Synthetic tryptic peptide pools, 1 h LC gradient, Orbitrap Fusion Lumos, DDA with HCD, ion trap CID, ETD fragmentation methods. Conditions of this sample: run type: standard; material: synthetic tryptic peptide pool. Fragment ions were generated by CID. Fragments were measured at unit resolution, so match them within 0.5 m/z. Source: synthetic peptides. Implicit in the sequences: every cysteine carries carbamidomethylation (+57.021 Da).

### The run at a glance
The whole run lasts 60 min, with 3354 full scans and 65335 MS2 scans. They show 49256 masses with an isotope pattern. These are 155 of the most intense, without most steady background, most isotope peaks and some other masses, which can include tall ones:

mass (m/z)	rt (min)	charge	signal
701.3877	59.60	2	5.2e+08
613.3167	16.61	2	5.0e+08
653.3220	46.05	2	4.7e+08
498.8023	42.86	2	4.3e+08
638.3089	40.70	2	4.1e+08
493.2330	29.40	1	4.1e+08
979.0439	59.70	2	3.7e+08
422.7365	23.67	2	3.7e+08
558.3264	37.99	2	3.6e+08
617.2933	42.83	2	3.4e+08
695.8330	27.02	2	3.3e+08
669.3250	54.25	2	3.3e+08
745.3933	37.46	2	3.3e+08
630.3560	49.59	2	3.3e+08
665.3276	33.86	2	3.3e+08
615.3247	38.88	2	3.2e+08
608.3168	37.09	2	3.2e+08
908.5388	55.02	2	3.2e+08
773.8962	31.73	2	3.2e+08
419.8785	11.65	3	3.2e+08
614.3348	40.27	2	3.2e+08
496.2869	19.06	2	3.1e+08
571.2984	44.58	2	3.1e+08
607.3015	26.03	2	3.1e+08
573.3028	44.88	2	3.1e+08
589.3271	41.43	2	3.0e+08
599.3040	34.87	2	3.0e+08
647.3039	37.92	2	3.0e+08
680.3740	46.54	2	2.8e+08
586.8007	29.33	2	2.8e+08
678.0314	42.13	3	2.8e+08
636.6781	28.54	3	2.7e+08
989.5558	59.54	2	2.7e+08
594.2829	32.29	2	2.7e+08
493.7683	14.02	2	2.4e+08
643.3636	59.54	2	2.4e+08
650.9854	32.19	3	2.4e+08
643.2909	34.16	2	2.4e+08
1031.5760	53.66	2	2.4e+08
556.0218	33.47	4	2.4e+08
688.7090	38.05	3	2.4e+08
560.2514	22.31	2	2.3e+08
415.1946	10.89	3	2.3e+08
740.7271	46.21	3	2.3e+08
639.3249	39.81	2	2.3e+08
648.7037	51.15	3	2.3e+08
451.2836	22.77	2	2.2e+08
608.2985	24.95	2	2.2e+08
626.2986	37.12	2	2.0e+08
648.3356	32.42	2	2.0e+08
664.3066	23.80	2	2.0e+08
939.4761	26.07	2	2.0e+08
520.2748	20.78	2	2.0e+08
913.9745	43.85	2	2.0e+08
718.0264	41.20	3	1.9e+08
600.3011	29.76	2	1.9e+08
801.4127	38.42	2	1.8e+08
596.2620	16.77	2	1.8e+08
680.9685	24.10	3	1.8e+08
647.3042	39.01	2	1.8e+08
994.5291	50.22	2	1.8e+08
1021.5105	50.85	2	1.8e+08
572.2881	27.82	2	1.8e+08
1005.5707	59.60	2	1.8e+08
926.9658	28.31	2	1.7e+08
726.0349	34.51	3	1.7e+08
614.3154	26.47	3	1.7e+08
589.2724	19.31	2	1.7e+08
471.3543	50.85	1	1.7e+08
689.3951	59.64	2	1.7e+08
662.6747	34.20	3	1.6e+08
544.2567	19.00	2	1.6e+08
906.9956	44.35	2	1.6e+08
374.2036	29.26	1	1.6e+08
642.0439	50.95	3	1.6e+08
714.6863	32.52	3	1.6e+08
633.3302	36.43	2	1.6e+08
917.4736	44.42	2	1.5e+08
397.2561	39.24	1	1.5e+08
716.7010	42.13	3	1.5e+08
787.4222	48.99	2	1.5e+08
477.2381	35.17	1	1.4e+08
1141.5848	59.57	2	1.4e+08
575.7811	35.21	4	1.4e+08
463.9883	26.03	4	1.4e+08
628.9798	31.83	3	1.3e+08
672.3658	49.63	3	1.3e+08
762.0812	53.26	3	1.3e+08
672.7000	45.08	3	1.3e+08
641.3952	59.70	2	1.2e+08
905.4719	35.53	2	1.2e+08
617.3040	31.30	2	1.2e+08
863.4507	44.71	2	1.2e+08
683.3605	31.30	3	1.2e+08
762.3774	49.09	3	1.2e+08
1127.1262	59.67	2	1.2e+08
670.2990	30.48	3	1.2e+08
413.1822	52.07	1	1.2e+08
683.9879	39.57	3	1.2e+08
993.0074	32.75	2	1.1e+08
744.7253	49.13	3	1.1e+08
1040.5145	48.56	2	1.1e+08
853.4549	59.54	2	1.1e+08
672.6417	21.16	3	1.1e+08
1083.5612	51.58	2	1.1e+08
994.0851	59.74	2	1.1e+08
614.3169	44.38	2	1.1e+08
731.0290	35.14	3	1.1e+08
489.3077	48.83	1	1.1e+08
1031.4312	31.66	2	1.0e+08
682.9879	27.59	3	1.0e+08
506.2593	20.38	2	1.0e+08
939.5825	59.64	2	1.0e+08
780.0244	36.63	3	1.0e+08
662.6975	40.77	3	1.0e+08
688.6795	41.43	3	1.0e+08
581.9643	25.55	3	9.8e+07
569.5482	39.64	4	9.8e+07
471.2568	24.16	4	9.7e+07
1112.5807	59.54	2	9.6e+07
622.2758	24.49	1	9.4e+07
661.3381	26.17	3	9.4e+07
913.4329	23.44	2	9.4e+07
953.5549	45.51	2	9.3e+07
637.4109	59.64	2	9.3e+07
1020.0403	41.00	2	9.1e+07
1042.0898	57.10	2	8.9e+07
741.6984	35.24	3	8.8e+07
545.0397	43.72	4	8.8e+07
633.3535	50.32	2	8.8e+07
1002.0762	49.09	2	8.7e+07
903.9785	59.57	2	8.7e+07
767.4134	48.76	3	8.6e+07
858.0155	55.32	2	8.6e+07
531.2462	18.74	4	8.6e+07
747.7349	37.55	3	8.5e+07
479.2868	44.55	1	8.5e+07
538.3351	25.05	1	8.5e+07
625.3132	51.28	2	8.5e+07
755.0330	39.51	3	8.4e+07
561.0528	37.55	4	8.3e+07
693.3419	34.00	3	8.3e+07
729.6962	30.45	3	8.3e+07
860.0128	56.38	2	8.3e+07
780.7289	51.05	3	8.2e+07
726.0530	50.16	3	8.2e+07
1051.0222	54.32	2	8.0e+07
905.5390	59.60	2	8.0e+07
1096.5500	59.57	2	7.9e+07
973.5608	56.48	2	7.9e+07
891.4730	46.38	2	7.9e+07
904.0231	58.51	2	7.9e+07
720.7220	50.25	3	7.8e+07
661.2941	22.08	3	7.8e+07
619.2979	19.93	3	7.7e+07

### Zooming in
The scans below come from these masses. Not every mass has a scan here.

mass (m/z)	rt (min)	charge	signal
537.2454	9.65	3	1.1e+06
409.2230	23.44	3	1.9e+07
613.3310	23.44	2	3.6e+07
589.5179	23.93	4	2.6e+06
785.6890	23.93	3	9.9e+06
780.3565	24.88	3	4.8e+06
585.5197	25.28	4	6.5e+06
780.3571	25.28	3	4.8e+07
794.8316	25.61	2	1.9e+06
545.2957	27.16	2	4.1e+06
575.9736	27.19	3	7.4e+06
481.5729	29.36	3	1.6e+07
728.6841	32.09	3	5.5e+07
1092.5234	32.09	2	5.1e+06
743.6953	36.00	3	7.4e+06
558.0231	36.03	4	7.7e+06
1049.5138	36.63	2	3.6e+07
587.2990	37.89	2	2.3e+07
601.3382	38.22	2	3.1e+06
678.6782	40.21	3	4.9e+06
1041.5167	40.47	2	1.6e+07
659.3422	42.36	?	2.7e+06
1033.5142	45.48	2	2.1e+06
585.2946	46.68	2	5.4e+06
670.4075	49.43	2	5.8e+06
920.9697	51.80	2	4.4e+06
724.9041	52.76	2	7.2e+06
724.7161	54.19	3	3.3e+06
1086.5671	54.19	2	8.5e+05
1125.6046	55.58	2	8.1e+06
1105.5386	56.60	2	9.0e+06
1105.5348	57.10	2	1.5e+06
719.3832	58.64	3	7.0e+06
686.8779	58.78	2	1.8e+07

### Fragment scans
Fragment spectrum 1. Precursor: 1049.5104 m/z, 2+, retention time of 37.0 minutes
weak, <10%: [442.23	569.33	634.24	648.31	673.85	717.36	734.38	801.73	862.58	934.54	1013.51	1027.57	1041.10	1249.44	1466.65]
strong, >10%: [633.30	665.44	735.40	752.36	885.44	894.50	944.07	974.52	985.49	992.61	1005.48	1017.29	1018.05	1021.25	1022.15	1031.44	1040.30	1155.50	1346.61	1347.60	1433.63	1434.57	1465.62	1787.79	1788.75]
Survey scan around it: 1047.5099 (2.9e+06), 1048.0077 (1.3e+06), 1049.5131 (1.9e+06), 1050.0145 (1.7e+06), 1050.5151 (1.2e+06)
Ions assigned:
  633.30 y5
  1346.61 y12
  673.85 y12^2
  1433.63 y13 +S
  717.36 y13^2
  1787.79 y16 +PAW
  894.50 y16^2
  944.07 y17^2 +V
  992.61 y18^2 +P
  665.44 b6
  752.36 b7 +S
  1465.62 b14
  885.44 y16-H2O^2
  648.31 b6-NH3
  734.38 b7-H2O
  735.40 b7-NH3
  1040.30 parent-H2O^2
  634.24 y5 13C
  1347.60 y12 13C
  1434.57 y13 13C
  1466.65 b14 13C
  1788.75 y16 13C
Assignment: NPVPAWSPPTTTTDPM[Oxidation]LEK
Chance of being right: 90%

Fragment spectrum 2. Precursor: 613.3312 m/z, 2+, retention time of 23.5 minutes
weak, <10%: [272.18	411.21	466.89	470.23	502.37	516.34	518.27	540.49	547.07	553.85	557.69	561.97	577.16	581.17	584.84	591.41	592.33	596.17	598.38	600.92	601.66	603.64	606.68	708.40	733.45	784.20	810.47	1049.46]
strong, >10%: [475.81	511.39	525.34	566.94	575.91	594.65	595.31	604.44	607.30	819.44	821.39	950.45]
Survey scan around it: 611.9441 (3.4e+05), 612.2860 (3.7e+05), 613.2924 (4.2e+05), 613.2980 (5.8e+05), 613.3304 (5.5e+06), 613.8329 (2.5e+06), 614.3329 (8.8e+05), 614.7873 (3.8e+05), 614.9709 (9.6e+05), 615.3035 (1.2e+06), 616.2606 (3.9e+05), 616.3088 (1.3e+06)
Ions assigned:
  518.27 y5
  470.23 b4
  607.30 b5 +H
  708.40 b6 +T
  821.39 b7 +L
  950.45 b8 +E
  475.81 b8^2
  1049.46 b9 +V
  525.34 b9^2
  575.91 b10^2 +T
  466.89 b8-H2O^2
  516.34 b9-H2O^2
  566.94 b10-H2O^2
  604.44 parent-H2O^2
Assignment: ARELHTLEVTG
Chance of being right: 99%

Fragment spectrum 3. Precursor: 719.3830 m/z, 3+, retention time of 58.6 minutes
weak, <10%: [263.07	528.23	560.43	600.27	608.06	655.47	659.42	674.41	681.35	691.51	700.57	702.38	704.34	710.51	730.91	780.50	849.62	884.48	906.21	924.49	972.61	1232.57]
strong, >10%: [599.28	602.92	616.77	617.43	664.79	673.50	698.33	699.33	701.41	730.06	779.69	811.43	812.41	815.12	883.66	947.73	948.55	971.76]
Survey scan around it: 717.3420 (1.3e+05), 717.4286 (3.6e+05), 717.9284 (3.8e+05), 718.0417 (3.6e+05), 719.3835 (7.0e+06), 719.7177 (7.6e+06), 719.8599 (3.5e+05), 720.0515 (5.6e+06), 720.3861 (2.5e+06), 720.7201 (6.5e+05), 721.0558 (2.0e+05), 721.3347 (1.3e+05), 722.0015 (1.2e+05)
Ions assigned:
  263.07 y2 +PF
  528.23 y4 +HQ
  599.28 y5 +A
  698.33 y6 +V
  811.43 y7 +L
  924.49 y8 +L
  849.62 y14^2
  906.21 y15^2 +L
  971.76 y16^2 +M
  560.43 b9^2
  1232.57 b10 +L
  616.77 b10^2
  673.50 b11^2 +L
  730.06 b12^2 +L
  779.69 b13^2 +V
  815.12 b14^2 +A
  883.66 b15^2 +H
  947.73 b16^2 +Q
  600.27 y5 13C
  699.33 y6 13C
  812.41 y7 13C
Assignment: DVMLENFRNLLLVAHQPF
Chance of being right: 99%

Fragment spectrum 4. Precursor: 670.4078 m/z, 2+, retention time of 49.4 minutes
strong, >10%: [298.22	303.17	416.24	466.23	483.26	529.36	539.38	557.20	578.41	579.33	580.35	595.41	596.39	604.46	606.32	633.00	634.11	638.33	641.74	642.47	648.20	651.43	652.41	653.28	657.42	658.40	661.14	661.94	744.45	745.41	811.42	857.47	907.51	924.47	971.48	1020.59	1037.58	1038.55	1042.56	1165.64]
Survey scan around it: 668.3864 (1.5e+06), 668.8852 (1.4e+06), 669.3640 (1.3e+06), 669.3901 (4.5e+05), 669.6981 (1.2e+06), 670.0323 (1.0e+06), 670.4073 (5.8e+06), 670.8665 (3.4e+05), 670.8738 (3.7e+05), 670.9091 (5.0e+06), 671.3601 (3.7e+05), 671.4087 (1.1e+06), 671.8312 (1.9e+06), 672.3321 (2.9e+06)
Ions assigned:
  303.17 y2 +QR
  416.24 y3 +L
  529.36 y4 +I
  657.42 y5 +Q
  744.45 y6 +S
  857.47 y7 +L
  971.48 y8 +N
  1042.56 y9 +A
  298.22 b3 +ALI
  483.26 b5 +AN
  596.39 b6 +L
  811.42 b8 +SQ
  924.47 b9 +I
  1037.58 b10 +L
  1165.64 b11 +Q
  466.23 b5-NH3
  579.33 b6-NH3
  907.51 b9-NH3
  1020.59 b10-NH3
  578.41 y10^2 or b6-H2O
  661.14 parent-H2O^2
  580.35 b6-NH3 13C
  658.40 y5 13C
  745.41 y6 13C
  1038.55 b10 13C
Assignment: ALIANLSQILQR
Chance of being right: 99%

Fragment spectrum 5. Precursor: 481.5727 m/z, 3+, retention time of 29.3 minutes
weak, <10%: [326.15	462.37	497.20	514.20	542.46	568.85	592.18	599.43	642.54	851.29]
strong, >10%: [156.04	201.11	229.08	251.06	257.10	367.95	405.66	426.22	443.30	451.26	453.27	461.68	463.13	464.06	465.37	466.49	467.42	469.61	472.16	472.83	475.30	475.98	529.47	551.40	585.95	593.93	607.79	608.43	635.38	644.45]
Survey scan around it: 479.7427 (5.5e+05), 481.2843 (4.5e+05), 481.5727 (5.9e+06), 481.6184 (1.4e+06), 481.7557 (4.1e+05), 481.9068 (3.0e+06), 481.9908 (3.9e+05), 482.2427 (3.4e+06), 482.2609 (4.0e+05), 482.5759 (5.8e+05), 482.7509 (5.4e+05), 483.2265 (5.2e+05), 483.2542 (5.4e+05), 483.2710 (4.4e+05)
Ions assigned:
  156.04 y1 +H
  257.10 y2 +T
  514.20 y4 +QE
  326.15 y5^2 +H
  851.29 y7 +AE
  426.22 y7^2
  551.40 y9^2 +HL
  607.79 y10^2 +L
  405.66 y10^3
  229.08 b2 +DI
  592.18 b5 +LHL
  465.37 b8^2 +AEH
  529.47 b9^2 +Q
  593.93 b10^2 +E
  644.45 b11^2 +T
  497.20 y4-NH3
  201.11 a2
Assignment: DILHLAEHQETH
Chance of being right: 99%

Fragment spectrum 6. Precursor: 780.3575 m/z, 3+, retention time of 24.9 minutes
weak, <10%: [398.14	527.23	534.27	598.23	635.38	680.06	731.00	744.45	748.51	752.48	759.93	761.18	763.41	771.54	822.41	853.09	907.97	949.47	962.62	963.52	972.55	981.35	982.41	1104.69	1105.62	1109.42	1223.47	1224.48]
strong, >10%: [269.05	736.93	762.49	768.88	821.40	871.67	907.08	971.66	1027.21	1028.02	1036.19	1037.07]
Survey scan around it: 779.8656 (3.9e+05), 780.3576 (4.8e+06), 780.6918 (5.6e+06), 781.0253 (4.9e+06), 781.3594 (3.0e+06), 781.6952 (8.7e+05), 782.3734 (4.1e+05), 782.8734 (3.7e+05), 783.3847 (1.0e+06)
Ions assigned:
  534.27 y5
  635.38 y6 +T
  821.40 y7 +W
  981.35 y8 +C
  1109.42 y9 +Q
  1223.47 y10 +N
  871.67 y14^2
  907.08 y15^2 +A
  971.66 y16^2 +E
  1036.19 y17^2 +E
  1104.69 y18^2 +H
  736.93 y18^3
  269.05 b2 +MH
  398.14 b3 +E
  527.23 b4 +E
  598.23 b5 +A
  761.18 b6 +Y
  680.06 b11^2
  759.93 b12^2 +C
  853.09 b13^2 +W
  1027.21 y17-H2O^2
  822.41 y7 13C
  982.41 y8 13C
  1224.48 y10 13C
Assignment: MHEEAYNKLNQCWTTTQGK
Chance of being right: 99%

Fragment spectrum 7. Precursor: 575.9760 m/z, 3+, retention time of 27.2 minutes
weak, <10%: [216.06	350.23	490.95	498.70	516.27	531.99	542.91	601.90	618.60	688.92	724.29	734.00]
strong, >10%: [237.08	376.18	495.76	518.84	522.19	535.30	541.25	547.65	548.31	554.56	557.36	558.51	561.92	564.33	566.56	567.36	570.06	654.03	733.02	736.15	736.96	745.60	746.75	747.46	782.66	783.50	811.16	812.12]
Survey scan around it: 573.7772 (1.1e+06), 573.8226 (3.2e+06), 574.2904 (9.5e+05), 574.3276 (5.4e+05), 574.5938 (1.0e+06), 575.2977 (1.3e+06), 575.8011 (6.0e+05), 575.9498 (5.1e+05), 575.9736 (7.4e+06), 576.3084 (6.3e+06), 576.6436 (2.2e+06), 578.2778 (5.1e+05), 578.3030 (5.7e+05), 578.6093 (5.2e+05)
Ions assigned:
  535.30 y12^2
  688.92 y15^2 +IGH
  745.60 y16^2 +L
  237.08 b2 +VH
  350.23 b3 +L
  561.92 b11^2
  618.60 b12^2 +L
  654.03 b13^2 +A
  746.75 b15^2 +GE
  782.66 b16^2 +A
  522.19 b16^3
  811.16 b17^2 +G
  541.25 b17^3
  216.06 y3-H2O
  570.06 parent-H2O^3
Assignment: VHLIGHSLGAHLAGEAGS
Chance of being right: 99%

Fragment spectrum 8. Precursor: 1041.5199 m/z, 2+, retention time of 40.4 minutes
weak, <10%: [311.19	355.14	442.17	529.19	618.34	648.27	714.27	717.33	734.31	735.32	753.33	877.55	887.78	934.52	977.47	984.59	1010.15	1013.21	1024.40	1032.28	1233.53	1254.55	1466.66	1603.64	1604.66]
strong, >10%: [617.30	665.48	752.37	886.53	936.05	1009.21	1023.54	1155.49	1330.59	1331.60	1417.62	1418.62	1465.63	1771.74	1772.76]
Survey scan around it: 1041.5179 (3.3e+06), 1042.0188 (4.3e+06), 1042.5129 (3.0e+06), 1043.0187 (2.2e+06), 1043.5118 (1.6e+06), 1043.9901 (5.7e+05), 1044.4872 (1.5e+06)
Compared with scan 1, this peptide measures about 15.98 Da lighter. Recurring here: that scan's b7 and b14. Shifted by that mass, divided by the ion's charge: scan 1's y5 to 617.30, y12 to 1330.59, y13 to 1417.62, y16 to 1771.74, y16^2 to 886.53.
Ions assigned:
  617.30 y5
  934.52 y8 +TTD
  1233.53 y11 +PTT
  1330.59 y12 +P
  1417.62 y13 +S
  1603.64 y14 +W
  1771.74 y16 +PA
  886.53 y16^2
  936.05 y17^2 +V
  984.59 y18^2 +P
  311.19 b3 +NPV
  752.37 b7
  1465.63 b14
  714.27 y6-H2O
  877.55 y16-H2O^2
  648.27 b6-NH3
  734.31 b7-H2O
  735.32 b7-NH3
  665.48 b6 or y12^2
  1032.28 parent-H2O^2
  618.34 y5 13C
  753.33 b7 13C
  1331.60 y12 13C
  1418.62 y13 13C
  1466.66 b14 13C
  1604.66 y14 13C
  1772.76 y16 13C
Assignment: NPVPAWSPPTTTTDPMLEK
Chance of being right: 99%

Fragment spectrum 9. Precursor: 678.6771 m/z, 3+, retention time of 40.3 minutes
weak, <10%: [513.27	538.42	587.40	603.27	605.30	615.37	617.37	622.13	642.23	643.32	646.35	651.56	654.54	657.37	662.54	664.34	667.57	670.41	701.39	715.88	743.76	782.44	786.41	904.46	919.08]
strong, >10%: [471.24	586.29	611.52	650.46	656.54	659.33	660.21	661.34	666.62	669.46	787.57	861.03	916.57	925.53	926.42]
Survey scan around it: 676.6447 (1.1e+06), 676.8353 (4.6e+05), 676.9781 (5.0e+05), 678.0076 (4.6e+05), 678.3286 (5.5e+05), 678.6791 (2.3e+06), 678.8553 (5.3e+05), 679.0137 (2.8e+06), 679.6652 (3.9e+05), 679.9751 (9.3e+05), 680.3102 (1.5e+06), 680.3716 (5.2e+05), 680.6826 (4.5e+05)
Ions assigned:
  471.24 y4
  586.29 y5 +D
  786.41 y7 +SL
  615.37 y10^2 +EWK
  743.76 y12^2 +QE
  787.57 y13^2 +S
  861.03 y14^2 +F
  925.53 y15^2 +E
  782.44 b13^2
  715.88 b12-H2O^2
  659.33 b6-NH3 or b11-H2O^2
Assignment: AIEFSQEEWKSLDPVQK
Chance of being right: 99%

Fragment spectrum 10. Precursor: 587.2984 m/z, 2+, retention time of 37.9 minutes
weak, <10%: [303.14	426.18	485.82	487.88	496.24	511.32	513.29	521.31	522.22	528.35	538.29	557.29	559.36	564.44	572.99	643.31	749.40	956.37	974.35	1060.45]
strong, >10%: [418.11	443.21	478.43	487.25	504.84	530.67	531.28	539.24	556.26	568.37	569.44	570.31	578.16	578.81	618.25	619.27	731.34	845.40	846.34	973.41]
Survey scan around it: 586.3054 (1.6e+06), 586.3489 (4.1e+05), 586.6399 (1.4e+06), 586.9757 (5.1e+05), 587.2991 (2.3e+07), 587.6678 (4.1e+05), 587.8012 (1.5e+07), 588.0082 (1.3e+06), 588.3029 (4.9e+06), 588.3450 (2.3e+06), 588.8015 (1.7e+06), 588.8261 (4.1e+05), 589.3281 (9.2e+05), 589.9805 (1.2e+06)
Ions assigned:
  303.14 y2 +HF
  418.11 y3 +D
  531.28 y4 +L
  618.25 y5 +S
  731.34 y6 +L
  845.40 y7 +N
  973.41 y8 +Q
  487.25 y8^2
  1060.45 y9 +S
  530.67 y9^2
  443.21 b4
  556.26 b5 +L
  643.31 b6 +S
  504.84 b9^2 +LDH
  513.29 y4-H2O
  956.37 y8-NH3
  478.43 y8-H2O^2
  426.18 b4-NH3
  538.29 b5-H2O
  539.24 b5-NH3
  528.35 a5
  578.16 parent-H2O^2
  557.29 b5 13C
  619.27 y5 13C
  846.34 y7 13C
  974.35 y8 13C
Assignment: LSQNLSLDHF
Chance of being right: 99%

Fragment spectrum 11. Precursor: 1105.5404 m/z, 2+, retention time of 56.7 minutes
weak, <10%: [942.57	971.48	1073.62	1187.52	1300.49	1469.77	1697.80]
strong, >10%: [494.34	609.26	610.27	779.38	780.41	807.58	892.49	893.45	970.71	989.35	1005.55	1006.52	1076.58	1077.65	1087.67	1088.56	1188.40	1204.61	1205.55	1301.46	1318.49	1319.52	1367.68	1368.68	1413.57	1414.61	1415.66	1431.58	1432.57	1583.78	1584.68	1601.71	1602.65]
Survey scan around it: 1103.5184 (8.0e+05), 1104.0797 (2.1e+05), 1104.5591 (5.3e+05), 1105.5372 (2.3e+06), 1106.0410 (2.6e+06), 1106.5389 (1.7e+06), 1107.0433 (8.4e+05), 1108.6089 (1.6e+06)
Ions assigned:
  494.34 y4
  609.26 y5 +D
  779.38 y7 +GI
  892.49 y8 +I
  1005.55 y9 +I
  1076.58 y10 +A
  1204.61 y11 +Q
  1367.68 y12 +Y
  1697.80 y15 +DNT
  1205.55 b10
  1318.49 b11 +I
  1431.58 b12 +I
  1601.71 b14 +GI
  989.35 b8-NH3
  1188.40 b10-NH3
  1300.49 b11-H2O
  1301.46 b11-NH3
  1413.57 b12-H2O
  1414.61 b12-NH3
  1583.78 b14-H2O
  610.27 y5 13C
  780.41 y7 13C
  893.45 y8 13C
  1319.52 b11 13C
  1368.68 y12 13C
  1415.66 b12-NH3 13C
  1432.57 b12 13C
  1602.65 b14 13C
Assignment: YDSFDNTYQAIIGIDFLSK
Chance of being right: 99%

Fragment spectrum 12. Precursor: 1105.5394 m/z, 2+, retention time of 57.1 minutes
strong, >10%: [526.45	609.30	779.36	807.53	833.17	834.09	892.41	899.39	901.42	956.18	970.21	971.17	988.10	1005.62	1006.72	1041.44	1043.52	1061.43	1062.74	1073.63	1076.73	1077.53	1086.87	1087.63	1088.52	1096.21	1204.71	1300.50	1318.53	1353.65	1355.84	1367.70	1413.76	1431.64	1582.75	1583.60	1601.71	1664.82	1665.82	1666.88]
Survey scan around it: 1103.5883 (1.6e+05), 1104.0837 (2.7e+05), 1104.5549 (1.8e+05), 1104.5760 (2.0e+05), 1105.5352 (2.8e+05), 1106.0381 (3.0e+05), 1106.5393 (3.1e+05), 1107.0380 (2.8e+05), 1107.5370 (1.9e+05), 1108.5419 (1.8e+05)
Same precursor as scan 11 and at about the same time. Recurring here: that scan's b14, y5, y7, y8, y9, y10, y11 and y12.
Ions assigned:
  609.30 y5
  779.36 y7 +GI
  892.41 y8 +I
  1005.62 y9 +I
  1076.73 y10 +A
  1204.71 y11 +Q
  1367.70 y12 +Y
  1582.75 y14 +NT
  1318.53 b11
  1431.64 b12 +I
  1601.71 b14 +GI
  1300.50 b11-H2O
  1006.72 y9 13C
  1583.60 y14 13C
Assignment: YDSFDNTYQAIIGIDFLSK
Chance of being right: 90%

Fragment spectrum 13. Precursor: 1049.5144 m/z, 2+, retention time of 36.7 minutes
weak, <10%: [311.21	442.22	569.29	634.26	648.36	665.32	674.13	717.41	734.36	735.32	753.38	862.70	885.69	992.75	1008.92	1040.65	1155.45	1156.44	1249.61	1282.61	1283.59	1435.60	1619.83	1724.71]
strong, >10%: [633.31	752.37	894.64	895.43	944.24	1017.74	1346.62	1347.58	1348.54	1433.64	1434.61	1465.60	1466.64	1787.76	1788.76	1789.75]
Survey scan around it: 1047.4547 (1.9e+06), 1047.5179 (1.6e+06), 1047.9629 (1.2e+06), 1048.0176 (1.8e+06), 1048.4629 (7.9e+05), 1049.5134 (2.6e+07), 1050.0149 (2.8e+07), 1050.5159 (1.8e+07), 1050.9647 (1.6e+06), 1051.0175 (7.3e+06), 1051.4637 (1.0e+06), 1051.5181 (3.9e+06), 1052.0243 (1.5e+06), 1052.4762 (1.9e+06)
The same precursor as scan 1 and at about the same time. The peaks in common include scan 1's y12, y12^2, y13, y13^2, y16, y16^2, y17^2 and y18^2.
Ions assigned:
  633.31 y5
  1346.62 y12
  674.13 y12^2
  1433.64 y13 +S
  717.41 y13^2
  1619.83 y14 +W
  1787.76 y16 +PA
  894.64 y16^2
  944.24 y17^2 +V
  992.75 y18^2 +P
  311.21 b3 +NPV
  665.32 b6 +PAW
  752.37 b7 +S
  1465.60 b14
  648.36 b6-NH3
  734.36 b7-H2O
  735.32 b7-NH3
  1040.65 parent-H2O^2
  634.26 y5 13C
  753.38 b7 13C
  1347.58 y12 13C
  1434.61 y13 13C
  1466.64 b14 13C
  1788.76 y16 13C
Assignment: NPVPAWSPPTTTTDPM[Oxidation]LEK
Chance of being right: 90%

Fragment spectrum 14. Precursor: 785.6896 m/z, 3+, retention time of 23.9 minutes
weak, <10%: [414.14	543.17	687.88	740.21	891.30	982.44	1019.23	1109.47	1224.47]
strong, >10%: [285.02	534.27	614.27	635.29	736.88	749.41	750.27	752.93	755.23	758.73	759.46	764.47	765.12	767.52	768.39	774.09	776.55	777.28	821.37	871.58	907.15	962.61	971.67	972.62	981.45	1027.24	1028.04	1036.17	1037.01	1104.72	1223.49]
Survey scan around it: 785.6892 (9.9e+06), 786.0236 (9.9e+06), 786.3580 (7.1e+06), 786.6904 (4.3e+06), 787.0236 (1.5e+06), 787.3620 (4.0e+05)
Relative to scan 6, this peptide measures about 16.00 Da heavier. Shared peaks include that scan's y8, y9, y10, y14^2, y15^2, y16^2, y17^2 and y18^2. Shifted by that mass: scan 6's b2 to 285.02, b3 to 414.14, b4 to 543.17, b5 to 614.27, b6 to 777.28.
Ions assigned:
  534.27 y5
  635.29 y6 +T
  821.37 y7 +W
  981.45 y8 +C
  1109.47 y9 +Q
  1223.49 y10 +N
  871.58 y14^2
  907.15 y15^2 +A
  971.67 y16^2 +E
  1036.17 y17^2 +E
  1104.72 y18^2 +H
  285.02 b2 +M[Oxidation]H
  414.14 b3 +E
  543.17 b4 +E
  614.27 b5 +A
  777.28 b6 +Y
  891.30 b7 +N
  687.88 b11^2
  758.73 b12-H2O^2
  736.88 y18^3 or b18^3
  982.44 y8 13C
  1224.47 y10 13C
Assignment: M[Oxidation]HEEAYNKLNQCWTTTQGK
Chance of being right: 98%

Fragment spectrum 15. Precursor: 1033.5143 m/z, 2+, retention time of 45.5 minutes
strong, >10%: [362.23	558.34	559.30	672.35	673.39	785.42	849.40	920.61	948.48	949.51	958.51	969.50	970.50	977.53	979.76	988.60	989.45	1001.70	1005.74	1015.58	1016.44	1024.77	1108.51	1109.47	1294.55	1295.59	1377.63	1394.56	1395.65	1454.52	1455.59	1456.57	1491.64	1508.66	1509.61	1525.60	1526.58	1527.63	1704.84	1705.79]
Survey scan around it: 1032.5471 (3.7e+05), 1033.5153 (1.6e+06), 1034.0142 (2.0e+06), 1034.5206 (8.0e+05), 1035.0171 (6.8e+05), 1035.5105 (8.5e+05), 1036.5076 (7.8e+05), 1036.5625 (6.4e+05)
Ions assigned:
  362.23 y3 +SQK
  558.34 y5 +PV
  672.35 y6 +N
  785.42 y7 +L
  948.48 y8 +Y
  1108.51 y9 +C
  1294.55 y10 +W
  1454.52 y11 +C
  1525.60 y12 +A
  920.61 y15^2 +QSV
  958.51 b8
  1394.56 b11 +CYL
  1508.66 b12 +N
  1704.84 b14 +PV
  1377.63 b11-NH3
  1491.64 b12-NH3
  1024.77 parent-H2O^2
  559.30 y5 13C
  673.39 y6 13C
  949.51 y8 13C
  1109.47 y9 13C
  1295.59 y10 13C
  1395.65 b11 13C
  1455.59 y11 13C
  1509.61 b12 13C
  1526.58 y12 13C
Assignment: LLQSVACWCYLNPVSQK
Chance of being right: 99%

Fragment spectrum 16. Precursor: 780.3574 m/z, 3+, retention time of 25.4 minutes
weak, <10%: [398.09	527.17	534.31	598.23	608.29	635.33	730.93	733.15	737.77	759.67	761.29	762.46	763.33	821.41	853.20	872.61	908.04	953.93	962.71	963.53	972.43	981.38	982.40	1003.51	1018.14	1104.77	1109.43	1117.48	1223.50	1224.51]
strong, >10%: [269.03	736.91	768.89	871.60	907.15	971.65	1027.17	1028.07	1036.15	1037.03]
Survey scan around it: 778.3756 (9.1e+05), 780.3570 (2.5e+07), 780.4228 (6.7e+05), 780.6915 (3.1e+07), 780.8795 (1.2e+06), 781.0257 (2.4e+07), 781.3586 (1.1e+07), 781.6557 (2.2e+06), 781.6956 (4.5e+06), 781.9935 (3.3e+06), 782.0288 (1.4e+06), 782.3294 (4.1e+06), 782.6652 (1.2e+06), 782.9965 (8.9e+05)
The same precursor as scan 6 and at about the same time. Recurring here: that scan's y9, y10, y14^2, y15^2, y16^2, y17^2, y18^2 and y18^3.
Ions assigned:
  534.31 y5
  635.33 y6 +T
  821.41 y7 +W
  981.38 y8 +C
  1109.43 y9 +Q
  1223.50 y10 +N
  871.60 y14^2
  907.15 y15^2 +A
  971.65 y16^2 +E
  1036.15 y17^2 +E
  1104.77 y18^2 +H
  736.91 y18^3
  269.03 b2 +MH
  398.09 b3 +E
  527.17 b4 +E
  598.23 b5 +A
  761.29 b6 +Y
  1003.51 b8 +NK
  953.93 b15^2
  962.71 y16-H2O^2
  1027.17 y17-H2O^2
  982.40 y8 13C
  1224.51 y10 13C
Assignment: MHEEAYNKLNQCWTTTQGK
Chance of being right: 99%

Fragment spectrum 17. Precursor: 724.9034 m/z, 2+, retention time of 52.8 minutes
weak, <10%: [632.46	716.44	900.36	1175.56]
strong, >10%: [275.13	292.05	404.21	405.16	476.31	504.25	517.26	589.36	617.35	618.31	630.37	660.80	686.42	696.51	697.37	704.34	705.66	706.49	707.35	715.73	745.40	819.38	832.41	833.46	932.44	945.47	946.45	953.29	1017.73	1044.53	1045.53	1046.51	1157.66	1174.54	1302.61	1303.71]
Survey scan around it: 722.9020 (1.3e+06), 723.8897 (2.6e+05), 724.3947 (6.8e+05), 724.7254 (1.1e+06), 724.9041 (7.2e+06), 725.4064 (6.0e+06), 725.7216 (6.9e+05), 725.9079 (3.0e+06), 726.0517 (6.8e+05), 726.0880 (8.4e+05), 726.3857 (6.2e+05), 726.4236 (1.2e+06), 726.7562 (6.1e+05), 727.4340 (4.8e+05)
Ions assigned:
  275.13 y3 +GAK
  404.21 y4 +E
  517.26 y5 +L
  630.37 y6 +L
  745.40 y7 +D
  832.41 y8 +S
  945.47 y9 +L
  1044.53 y10 +V
  405.16 b3 +YIQ
  504.25 b4 +V
  617.35 b5 +L
  704.34 b6 +S
  819.38 b7 +D
  932.44 b8 +L
  1045.53 b9 +L
  1174.54 b10 +E
  1302.61 b12 +GA
  686.42 b6-H2O
  1157.66 b10-NH3
  476.31 a4
  589.36 a5
  715.73 parent-H2O^2
  618.31 b5 13C
  833.46 y8 13C
  946.45 y9 13C
  1046.51 b9 13C
  1175.56 b10 13C
  1303.71 b12 13C
Assignment: YIQVLSDLLEGAK
Chance of being right: 99%

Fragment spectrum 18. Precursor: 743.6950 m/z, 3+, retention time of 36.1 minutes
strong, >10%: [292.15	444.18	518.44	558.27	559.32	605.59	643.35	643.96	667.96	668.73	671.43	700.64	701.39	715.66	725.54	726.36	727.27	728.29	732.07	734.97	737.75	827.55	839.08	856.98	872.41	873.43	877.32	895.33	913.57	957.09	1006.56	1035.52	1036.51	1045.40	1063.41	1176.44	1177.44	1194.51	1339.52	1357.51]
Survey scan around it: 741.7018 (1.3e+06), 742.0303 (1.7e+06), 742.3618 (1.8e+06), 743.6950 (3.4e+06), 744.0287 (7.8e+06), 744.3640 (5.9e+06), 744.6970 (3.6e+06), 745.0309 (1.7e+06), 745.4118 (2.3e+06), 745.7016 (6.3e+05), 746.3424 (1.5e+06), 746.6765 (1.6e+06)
Ions assigned:
  444.18 y4
  558.27 y5 +N
  872.41 y7 +KW
  1035.52 y8 +Y
  518.44 y8^2
  667.96 y11^2 +SVI
  725.54 y12^2 +D
  839.08 y14^2 +NI
  605.59 y15^3 +H
  643.35 y16^3 +N
  700.64 y18^3 +GD
  895.33 b8
  1194.51 b11 +SVI
  1357.51 b12 +Y
  877.32 b8-H2O
  1063.41 b10-H2O
  1339.52 b12-H2O
  827.55 b14-H2O^2
  737.75 parent-H2O^3
  559.32 y5 13C
  873.43 y7 13C
  1036.51 y8 13C
Assignment: EGDNHNIDSVIYKWNPATR
Chance of being right: 90%

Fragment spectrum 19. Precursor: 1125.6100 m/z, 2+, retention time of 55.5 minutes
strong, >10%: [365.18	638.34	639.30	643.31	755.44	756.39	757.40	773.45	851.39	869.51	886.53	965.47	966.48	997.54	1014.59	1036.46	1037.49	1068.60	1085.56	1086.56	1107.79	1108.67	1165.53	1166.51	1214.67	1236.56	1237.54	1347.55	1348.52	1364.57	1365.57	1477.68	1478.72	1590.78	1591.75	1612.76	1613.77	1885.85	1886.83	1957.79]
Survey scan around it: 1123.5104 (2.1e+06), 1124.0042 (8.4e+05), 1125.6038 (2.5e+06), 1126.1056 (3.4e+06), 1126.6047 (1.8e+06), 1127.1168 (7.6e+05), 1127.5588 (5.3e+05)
Ions assigned:
  365.18 y3 +AFK
  638.34 y5 +CI
  851.39 y7 +NV
  965.47 y8 +N
  1036.46 y9 +A
  1165.53 y10 +E
  1236.56 y11 +A
  1364.57 y12 +Q
  1477.68 y13 +I
  1590.78 y14 +I
  773.45 b7
  886.53 b8 +I
  1014.59 b9 +Q
  1085.56 b10 +A
  1214.67 b11 +E
  1612.76 b15
  1885.85 b17 +CI
  1347.55 y12-NH3
  643.31 b6-NH3
  755.44 b7-H2O
  756.39 b7-NH3
  997.54 b9-NH3
  1068.60 b10-NH3
  869.51 b8-NH3 or y15^2
  639.30 y5 13C
  757.40 b7-NH3 13C
  966.48 y8 13C
  1037.49 y9 13C
  1086.56 b10 13C
  1166.51 y10 13C
  1237.54 y11 13C
  1348.52 y12-NH3 13C
  1365.57 y12 13C
  1478.72 y13 13C
  1591.75 y14 13C
  1613.77 b15 13C
Assignment: LALNTFIIQAEANNVCIAFK
Chance of being right: 90%

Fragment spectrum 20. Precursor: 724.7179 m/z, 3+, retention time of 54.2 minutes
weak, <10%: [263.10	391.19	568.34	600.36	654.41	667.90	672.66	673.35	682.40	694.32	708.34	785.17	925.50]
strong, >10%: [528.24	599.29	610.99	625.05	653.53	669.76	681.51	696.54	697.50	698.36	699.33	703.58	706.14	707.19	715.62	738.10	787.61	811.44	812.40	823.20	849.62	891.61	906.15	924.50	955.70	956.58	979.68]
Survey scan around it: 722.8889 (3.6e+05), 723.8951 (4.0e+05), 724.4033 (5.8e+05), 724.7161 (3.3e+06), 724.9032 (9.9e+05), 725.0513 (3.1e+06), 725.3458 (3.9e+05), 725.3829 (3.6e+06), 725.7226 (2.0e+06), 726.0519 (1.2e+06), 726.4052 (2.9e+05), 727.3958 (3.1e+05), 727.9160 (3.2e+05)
Compared with scan 3, this peptide measures about 16.00 Da heavier. Shared peaks include that scan's y2, y4, y5, y6, y7, y8, y14^2 and y15^2. Moved by the same mass, divided by the ion's charge: scan 3's b9^2 to 568.34, b10^2 to 625.05, b11^2 to 681.51, b12^2 to 738.10, b13^2 to 787.61.
Ions assigned:
  263.10 y2 +PF
  391.19 y3 +Q
  528.24 y4 +H
  599.29 y5 +A
  698.36 y6 +V
  811.44 y7 +L
  924.50 y8 +L
  785.17 y13^2
  849.62 y14^2 +E
  906.15 y15^2 +L
  979.68 y16^2 +M[Oxidation]
  653.53 y16^3
  568.34 b9^2
  625.05 b10^2 +L
  681.51 b11^2 +L
  738.10 b12^2 +L
  787.61 b13^2 +V
  823.20 b14^2 +A
  891.61 b15^2 +H
  955.70 b16^2 +Q
  669.76 b17^3 +P
  600.36 y5 13C
  699.33 y6 13C
  812.40 y7 13C
  925.50 y8 13C
Assignment: DVM[Oxidation]LENFRNLLLVAHQPF
Chance of being right: 99%

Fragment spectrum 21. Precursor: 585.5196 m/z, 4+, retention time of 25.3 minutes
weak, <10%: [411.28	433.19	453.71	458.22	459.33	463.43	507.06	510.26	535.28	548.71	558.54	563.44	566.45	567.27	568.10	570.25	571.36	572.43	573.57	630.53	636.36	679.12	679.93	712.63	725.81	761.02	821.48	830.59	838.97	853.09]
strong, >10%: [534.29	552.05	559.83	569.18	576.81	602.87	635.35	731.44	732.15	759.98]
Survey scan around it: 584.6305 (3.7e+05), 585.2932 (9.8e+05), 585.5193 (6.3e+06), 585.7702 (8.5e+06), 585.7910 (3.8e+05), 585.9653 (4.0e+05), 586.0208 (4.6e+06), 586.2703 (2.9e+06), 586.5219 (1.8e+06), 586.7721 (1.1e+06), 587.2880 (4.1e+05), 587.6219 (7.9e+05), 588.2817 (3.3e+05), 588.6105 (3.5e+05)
Same neutral mass as scan 16, at another charge and at about the same time. Shared peaks include that scan's y5, y6 and y7.
Ions assigned:
  433.19 y4
  534.29 y5 +T
  635.35 y6 +T
  821.48 y7 +W
  679.93 b11^2
  759.98 b12^2 +C
  507.06 b12^3
  853.09 b13^2 +W
  569.18 b13^3
  602.87 b14^3 +T
  535.28 y5 13C
  636.36 y6 13C
Assignment: MHEEAYNKLNQCWTTTQGK
Chance of being right: 99%

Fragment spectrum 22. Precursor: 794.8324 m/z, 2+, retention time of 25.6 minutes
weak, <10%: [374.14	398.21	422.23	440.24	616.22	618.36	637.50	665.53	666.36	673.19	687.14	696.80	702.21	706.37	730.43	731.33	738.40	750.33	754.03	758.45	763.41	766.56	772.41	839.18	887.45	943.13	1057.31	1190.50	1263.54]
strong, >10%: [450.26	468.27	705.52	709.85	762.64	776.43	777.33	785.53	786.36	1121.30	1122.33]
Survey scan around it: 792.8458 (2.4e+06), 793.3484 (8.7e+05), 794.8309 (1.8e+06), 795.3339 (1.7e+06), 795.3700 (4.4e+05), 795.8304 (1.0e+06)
Ions assigned:
  702.21 y5
  839.18 y6 +H
  1121.30 y9 +PNA
  709.85 y12^2 +PSI
  738.40 y13^2 +G
  468.27 b5
  750.33 b8 +PNA
  887.45 b9 +H
  1263.54 b12 +SCE
  450.26 b5-H2O
  440.24 a5
  785.53 parent-H2O^2
  1122.33 y9 13C
Assignment: LGPSIPNAHSCEM[Oxidation]C
Chance of being right: 99%

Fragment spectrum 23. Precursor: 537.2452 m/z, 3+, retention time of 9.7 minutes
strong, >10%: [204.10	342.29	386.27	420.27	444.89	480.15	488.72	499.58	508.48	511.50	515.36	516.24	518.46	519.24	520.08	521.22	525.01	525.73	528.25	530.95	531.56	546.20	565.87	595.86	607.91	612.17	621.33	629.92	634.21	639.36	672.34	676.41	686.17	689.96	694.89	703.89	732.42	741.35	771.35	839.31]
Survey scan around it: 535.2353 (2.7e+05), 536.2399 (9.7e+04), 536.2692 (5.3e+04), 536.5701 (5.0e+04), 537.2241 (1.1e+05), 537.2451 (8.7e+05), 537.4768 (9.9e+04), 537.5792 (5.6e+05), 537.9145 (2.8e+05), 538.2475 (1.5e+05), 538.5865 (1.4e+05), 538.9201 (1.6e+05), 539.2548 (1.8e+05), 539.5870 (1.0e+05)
Ions assigned:
  204.10 y2 +GK
  420.27 y4 +SE
  519.24 y5 +V
  634.21 y6 +D
  621.33 y11^2
  518.46 y14^3 +SHS
  546.20 b10^2
  595.86 b11^2 +V
  639.36 b12^2 +S
  703.89 b13^2 +E
  732.42 b14^2 +G
  694.89 b13-H2O^2
  488.72 b9^2 or b14^3
  531.56 parent-H2O^3
Assignment: GSHSEVQHNDVSEGK
Chance of being right: 95%

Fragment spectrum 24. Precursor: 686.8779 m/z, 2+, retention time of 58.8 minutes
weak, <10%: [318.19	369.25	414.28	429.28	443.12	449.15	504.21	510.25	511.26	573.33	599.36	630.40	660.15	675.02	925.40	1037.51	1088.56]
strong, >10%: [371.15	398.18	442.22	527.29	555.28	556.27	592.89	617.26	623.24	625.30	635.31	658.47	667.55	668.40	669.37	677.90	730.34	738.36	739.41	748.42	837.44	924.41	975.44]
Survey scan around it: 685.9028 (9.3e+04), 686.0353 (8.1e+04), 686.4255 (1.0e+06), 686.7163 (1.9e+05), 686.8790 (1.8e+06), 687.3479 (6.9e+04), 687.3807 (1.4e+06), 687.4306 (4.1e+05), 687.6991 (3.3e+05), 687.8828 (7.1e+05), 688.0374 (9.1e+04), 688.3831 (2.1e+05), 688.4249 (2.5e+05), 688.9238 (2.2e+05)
Ions assigned:
  398.18 y3 +LEH
  511.26 y4 +L
  625.30 y5 +N
  738.36 y6 +I
  837.44 y7 +V
  924.41 y8 +S
  1037.51 y9 +L
  592.89 y10^2 +F
  449.15 b4
  635.31 b6 +SV
  748.42 b7 +I
  975.44 b9 +NL
  1088.56 b10 +L
  318.19 b3-H2O
  617.26 b6-H2O
  730.34 b7-H2O
  677.90 parent-H2O^2
  739.41 y6 13C
  925.40 y8 13C
Assignment: STFLSVINLLEH
Chance of being right: 99%

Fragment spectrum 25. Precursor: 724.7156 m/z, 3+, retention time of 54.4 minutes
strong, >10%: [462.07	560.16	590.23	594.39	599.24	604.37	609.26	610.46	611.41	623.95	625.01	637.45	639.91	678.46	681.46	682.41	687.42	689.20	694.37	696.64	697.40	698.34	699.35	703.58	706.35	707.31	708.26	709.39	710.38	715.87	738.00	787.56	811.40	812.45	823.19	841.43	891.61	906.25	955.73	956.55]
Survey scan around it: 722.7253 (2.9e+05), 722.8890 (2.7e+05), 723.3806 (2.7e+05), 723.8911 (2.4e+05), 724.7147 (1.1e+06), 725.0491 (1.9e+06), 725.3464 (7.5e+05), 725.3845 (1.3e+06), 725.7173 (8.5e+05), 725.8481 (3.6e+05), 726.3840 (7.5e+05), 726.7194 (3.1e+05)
Same precursor as scan 20 and at about the same time. Recurring here: that scan's b12^2, b13^2, b14^2, b15^2, b16^2, y5, y7 and y15^2.
Ions assigned:
  599.24 y5
  811.40 y7 +LV
  906.25 y15^2
  625.01 b10^2
  681.46 b11^2 +L
  738.00 b12^2 +L
  787.56 b13^2 +V
  823.19 b14^2 +A
  891.61 b15^2 +H
  955.73 b16^2 +Q
  637.45 b16^3
  604.37 b5 or y15^3
  812.45 y7 13C
Assignment: DVM[Oxidation]LENFRNLLLVAHQPF
Chance of being right: 99%

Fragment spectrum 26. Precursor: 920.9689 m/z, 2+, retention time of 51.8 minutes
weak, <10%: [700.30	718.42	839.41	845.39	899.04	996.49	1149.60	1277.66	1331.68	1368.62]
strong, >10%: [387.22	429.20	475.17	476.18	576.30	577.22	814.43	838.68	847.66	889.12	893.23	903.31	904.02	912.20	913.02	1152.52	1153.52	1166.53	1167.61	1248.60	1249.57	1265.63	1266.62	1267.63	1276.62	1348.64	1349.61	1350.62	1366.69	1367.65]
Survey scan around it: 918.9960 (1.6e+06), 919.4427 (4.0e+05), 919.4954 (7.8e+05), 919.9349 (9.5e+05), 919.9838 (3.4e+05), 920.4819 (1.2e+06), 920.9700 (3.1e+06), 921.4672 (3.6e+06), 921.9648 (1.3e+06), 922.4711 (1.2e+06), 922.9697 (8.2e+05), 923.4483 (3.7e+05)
Ions assigned:
  475.17 y4
  845.39 y8
  1152.52 y11 +GHL
  1265.63 y12 +L
  429.20 b3 +QNW
  996.49 b8
  1166.53 b10 +GL
  1366.69 b12 +VT
  847.66 b15^2 +PTE
  1149.60 b10-NH3
  1248.60 b11-NH3
  1348.64 b12-H2O
  718.42 a6
  576.30 y5 or b4
  912.20 parent-H2O^2
  476.18 y4 13C
  1153.52 y11 13C
  1249.57 b11-NH3 13C
  1266.62 y12 13C
  1367.65 b12 13C
Assignment: QNWFLGHLGLVTPTEE
Chance of being right: 99%

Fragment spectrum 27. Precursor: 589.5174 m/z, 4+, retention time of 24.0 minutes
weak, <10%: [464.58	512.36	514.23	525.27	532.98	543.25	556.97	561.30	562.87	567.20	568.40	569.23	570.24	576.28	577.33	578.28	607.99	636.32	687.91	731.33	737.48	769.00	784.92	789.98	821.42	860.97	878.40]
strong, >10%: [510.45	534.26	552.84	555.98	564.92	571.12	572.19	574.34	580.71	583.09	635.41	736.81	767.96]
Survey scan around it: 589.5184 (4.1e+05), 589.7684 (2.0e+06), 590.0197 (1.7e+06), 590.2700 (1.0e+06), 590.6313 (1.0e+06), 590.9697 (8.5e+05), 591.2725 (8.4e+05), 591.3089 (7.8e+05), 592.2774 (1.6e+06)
Same neutral mass as scan 14, at another charge and at about the same time. Shared peaks include scan 14's b4, b11^2, y5, y6 and y7.
Ions assigned:
  534.26 y5
  635.41 y6 +T
  821.42 y7 +W
  789.98 y13^2
  736.81 y18^3
  543.25 b4
  510.45 b8^2
  687.91 b11^2 +LNQ
  767.96 b12^2 +C
  512.36 b12^3
  860.97 b13^2 +W
  574.34 b13^3
  525.27 b4-H2O
  636.32 y6 13C
Assignment: M[Oxidation]HEEAYNKLNQCWTTTQGK
Chance of being right: 99%

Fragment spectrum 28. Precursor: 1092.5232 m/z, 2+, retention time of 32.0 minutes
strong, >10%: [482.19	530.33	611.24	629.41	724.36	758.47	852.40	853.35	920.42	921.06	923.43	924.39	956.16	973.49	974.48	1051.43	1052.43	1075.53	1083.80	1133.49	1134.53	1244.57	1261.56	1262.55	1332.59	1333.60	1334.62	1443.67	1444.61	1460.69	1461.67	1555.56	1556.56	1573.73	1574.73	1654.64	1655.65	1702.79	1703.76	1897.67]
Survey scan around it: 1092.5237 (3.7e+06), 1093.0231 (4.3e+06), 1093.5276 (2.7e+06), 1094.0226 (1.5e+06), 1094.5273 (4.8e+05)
Ions assigned:
  530.33 y4
  629.41 y5 +V
  758.47 y6 +E
  973.49 y8 +SQ
  1133.49 y9 +C
  1261.56 y10 +Q
  1332.59 y11 +A
  1460.69 y12 +Q
  1573.73 y13 +L
  1702.79 y14 +E
  920.42 y15^2 +H
  956.16 y16^2 +A
  482.19 b5
  611.24 b6 +E
  724.36 b7 +L
  852.40 b8 +Q
  923.43 b9 +A
  1051.43 b10 +Q
  1555.56 b14
  1654.64 b15 +V
  1244.57 y10-NH3
  1443.67 y12-NH3
  1083.80 parent-H2O^2
  853.35 b8 13C
  924.39 b9 13C
  974.48 y8 13C
  1052.43 b10 13C
  1134.53 y9 13C
  1262.55 y10 13C
  1333.60 y11 13C
  1444.61 y12-NH3 13C
  1461.67 y12 13C
  1556.56 b14 13C
  1574.73 y13 13C
  1655.65 b15 13C
  1703.76 y14 13C
Assignment: SGEAHELQAQCSQEVLELR
Chance of being right: 99%

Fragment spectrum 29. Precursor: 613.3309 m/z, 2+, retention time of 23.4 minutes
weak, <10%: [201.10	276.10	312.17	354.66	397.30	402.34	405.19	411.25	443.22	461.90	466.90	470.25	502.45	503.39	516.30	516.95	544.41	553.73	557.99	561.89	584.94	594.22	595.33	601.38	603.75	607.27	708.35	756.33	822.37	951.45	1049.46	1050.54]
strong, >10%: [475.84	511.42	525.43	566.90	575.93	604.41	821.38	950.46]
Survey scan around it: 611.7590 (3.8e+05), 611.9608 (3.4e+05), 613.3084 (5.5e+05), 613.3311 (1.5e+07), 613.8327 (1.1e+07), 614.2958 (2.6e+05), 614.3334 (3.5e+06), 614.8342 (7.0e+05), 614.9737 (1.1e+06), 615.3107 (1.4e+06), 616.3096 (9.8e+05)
The same precursor as scan 2 and at about the same time. Recurring here: scan 2's b5, b6, b7, b8, b8^2, b9, b9^2 and b10^2.
Ions assigned:
  276.10 y3 +VTG
  405.19 y4 +E
  756.33 y7 +HTL
  470.25 b4
  607.27 b5 +H
  708.35 b6 +T
  821.38 b7 +L
  411.25 b7^2
  950.46 b8 +E
  475.84 b8^2
  1049.46 b9 +V
  525.43 b9^2
  575.93 b10^2 +T
  601.38 y6-H2O
  516.30 b9-H2O^2
  566.90 b10-H2O^2
  604.41 parent-H2O^2
  822.37 b7 13C
  951.45 b8 13C
  1050.54 b9 13C
Assignment: ARELHTLEVTG
Chance of being right: 99%

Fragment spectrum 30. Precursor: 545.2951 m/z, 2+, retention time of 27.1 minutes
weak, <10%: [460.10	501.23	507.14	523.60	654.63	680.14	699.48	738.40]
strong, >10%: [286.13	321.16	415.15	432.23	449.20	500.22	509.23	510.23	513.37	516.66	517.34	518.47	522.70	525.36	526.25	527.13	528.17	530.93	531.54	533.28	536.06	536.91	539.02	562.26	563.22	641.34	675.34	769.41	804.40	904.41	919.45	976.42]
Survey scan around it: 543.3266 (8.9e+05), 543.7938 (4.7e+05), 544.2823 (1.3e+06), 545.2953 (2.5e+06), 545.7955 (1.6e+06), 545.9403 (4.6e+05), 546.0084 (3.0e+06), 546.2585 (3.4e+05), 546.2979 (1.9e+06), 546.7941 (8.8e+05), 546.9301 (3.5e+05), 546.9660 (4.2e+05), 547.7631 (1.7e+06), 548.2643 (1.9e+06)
Ions assigned:
  321.16 y3 +SSK
  449.20 y4 +Q
  562.26 y5 +L
  675.34 y6 +I
  804.40 y7 +E
  919.45 y8 +D
  976.42 y9 +G
  286.13 b3 +LGD
  415.15 b4 +E
  641.34 b6 +IL
  769.41 b7 +Q
  510.23 b5-H2O
  500.22 a5
  536.06 parent-H2O^2
  563.22 y5 13C
Assignment: LGDEILQSSK
Chance of being right: 99%

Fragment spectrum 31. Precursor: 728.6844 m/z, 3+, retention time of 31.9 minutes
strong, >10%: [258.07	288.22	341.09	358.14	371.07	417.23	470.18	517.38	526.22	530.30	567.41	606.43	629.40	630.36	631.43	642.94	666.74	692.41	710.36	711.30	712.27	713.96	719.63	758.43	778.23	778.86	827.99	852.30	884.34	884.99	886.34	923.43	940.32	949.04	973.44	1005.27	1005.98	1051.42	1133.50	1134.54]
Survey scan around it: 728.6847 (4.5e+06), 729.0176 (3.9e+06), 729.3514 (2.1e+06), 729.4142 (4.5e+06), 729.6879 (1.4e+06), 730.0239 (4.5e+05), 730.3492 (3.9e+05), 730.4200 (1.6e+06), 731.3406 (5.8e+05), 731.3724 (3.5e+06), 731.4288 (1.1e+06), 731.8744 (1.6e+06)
The same neutral mass as scan 28, in a different charge state and at about the same time. Recurring here: scan 28's b9, b10, y4, y5, y6, y8 and y9.
Ions assigned:
  288.22 y2 +LR
  417.23 y3 +E
  530.30 y4 +L
  629.40 y5 +V
  758.43 y6 +E
  886.34 y7 +Q
  973.44 y8 +S
  1133.50 y9 +C
  567.41 y9^2
  666.74 y11^2 +AQ
  923.43 b9
  1051.42 b10 +Q
  526.22 b10^2
  606.43 b11^2 +C
  713.96 b13^2 +SQ
  778.23 b14^2 +E
  827.99 b15^2 +V
  884.34 b16^2 +L
  949.04 b17^2 +E
  517.38 b10-H2O^2
  852.30 b8 or y14^2
  1134.54 y9 13C
Assignment: SGEAHELQAQCSQEVLELR
Chance of being right: 99%

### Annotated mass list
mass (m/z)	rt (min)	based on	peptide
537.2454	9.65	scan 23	GSHSEVQHNDVSEGK
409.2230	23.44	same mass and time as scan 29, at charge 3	ARELHTLEVTG
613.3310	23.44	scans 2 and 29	ARELHTLEVTG
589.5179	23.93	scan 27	M[Oxidation]HEEAYNKLNQCWTTTQGK
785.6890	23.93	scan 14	M[Oxidation]HEEAYNKLNQCWTTTQGK
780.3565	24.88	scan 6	MHEEAYNKLNQCWTTTQGK
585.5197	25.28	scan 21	MHEEAYNKLNQCWTTTQGK
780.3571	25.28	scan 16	MHEEAYNKLNQCWTTTQGK
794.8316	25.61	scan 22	LGPSIPNAHSCEM[Oxidation]C
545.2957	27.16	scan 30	LGDEILQSSK
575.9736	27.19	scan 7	VHLIGHSLGAHLAGEAGS
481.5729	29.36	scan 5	DILHLAEHQETH
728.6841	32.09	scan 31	SGEAHELQAQCSQEVLELR
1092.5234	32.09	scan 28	SGEAHELQAQCSQEVLELR
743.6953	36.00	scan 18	EGDNHNIDSVIYKWNPATR
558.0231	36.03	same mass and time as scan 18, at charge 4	EGDNHNIDSVIYKWNPATR
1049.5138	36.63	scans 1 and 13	NPVPAWSPPTTTTDPM[Oxidation]LEK
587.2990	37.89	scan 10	LSQNLSLDHF
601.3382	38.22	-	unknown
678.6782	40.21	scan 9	AIEFSQEEWKSLDPVQK
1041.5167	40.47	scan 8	NPVPAWSPPTTTTDPMLEK
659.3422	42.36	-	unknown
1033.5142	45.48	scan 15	LLQSVACWCYLNPVSQK
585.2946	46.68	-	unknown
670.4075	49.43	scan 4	ALIANLSQILQR
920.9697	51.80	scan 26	QNWFLGHLGLVTPTEE
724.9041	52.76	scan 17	YIQVLSDLLEGAK
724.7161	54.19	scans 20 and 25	DVM[Oxidation]LENFRNLLLVAHQPF
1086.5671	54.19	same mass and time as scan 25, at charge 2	DVM[Oxidation]LENFRNLLLVAHQPF
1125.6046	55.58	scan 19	LALNTFIIQAEANNVCIAFK
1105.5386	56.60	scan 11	YDSFDNTYQAIIGIDFLSK
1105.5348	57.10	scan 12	YDSFDNTYQAIIGIDFLSK
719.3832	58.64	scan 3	DVMLENFRNLLLVAHQPF
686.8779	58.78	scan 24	STFLSVINLLEH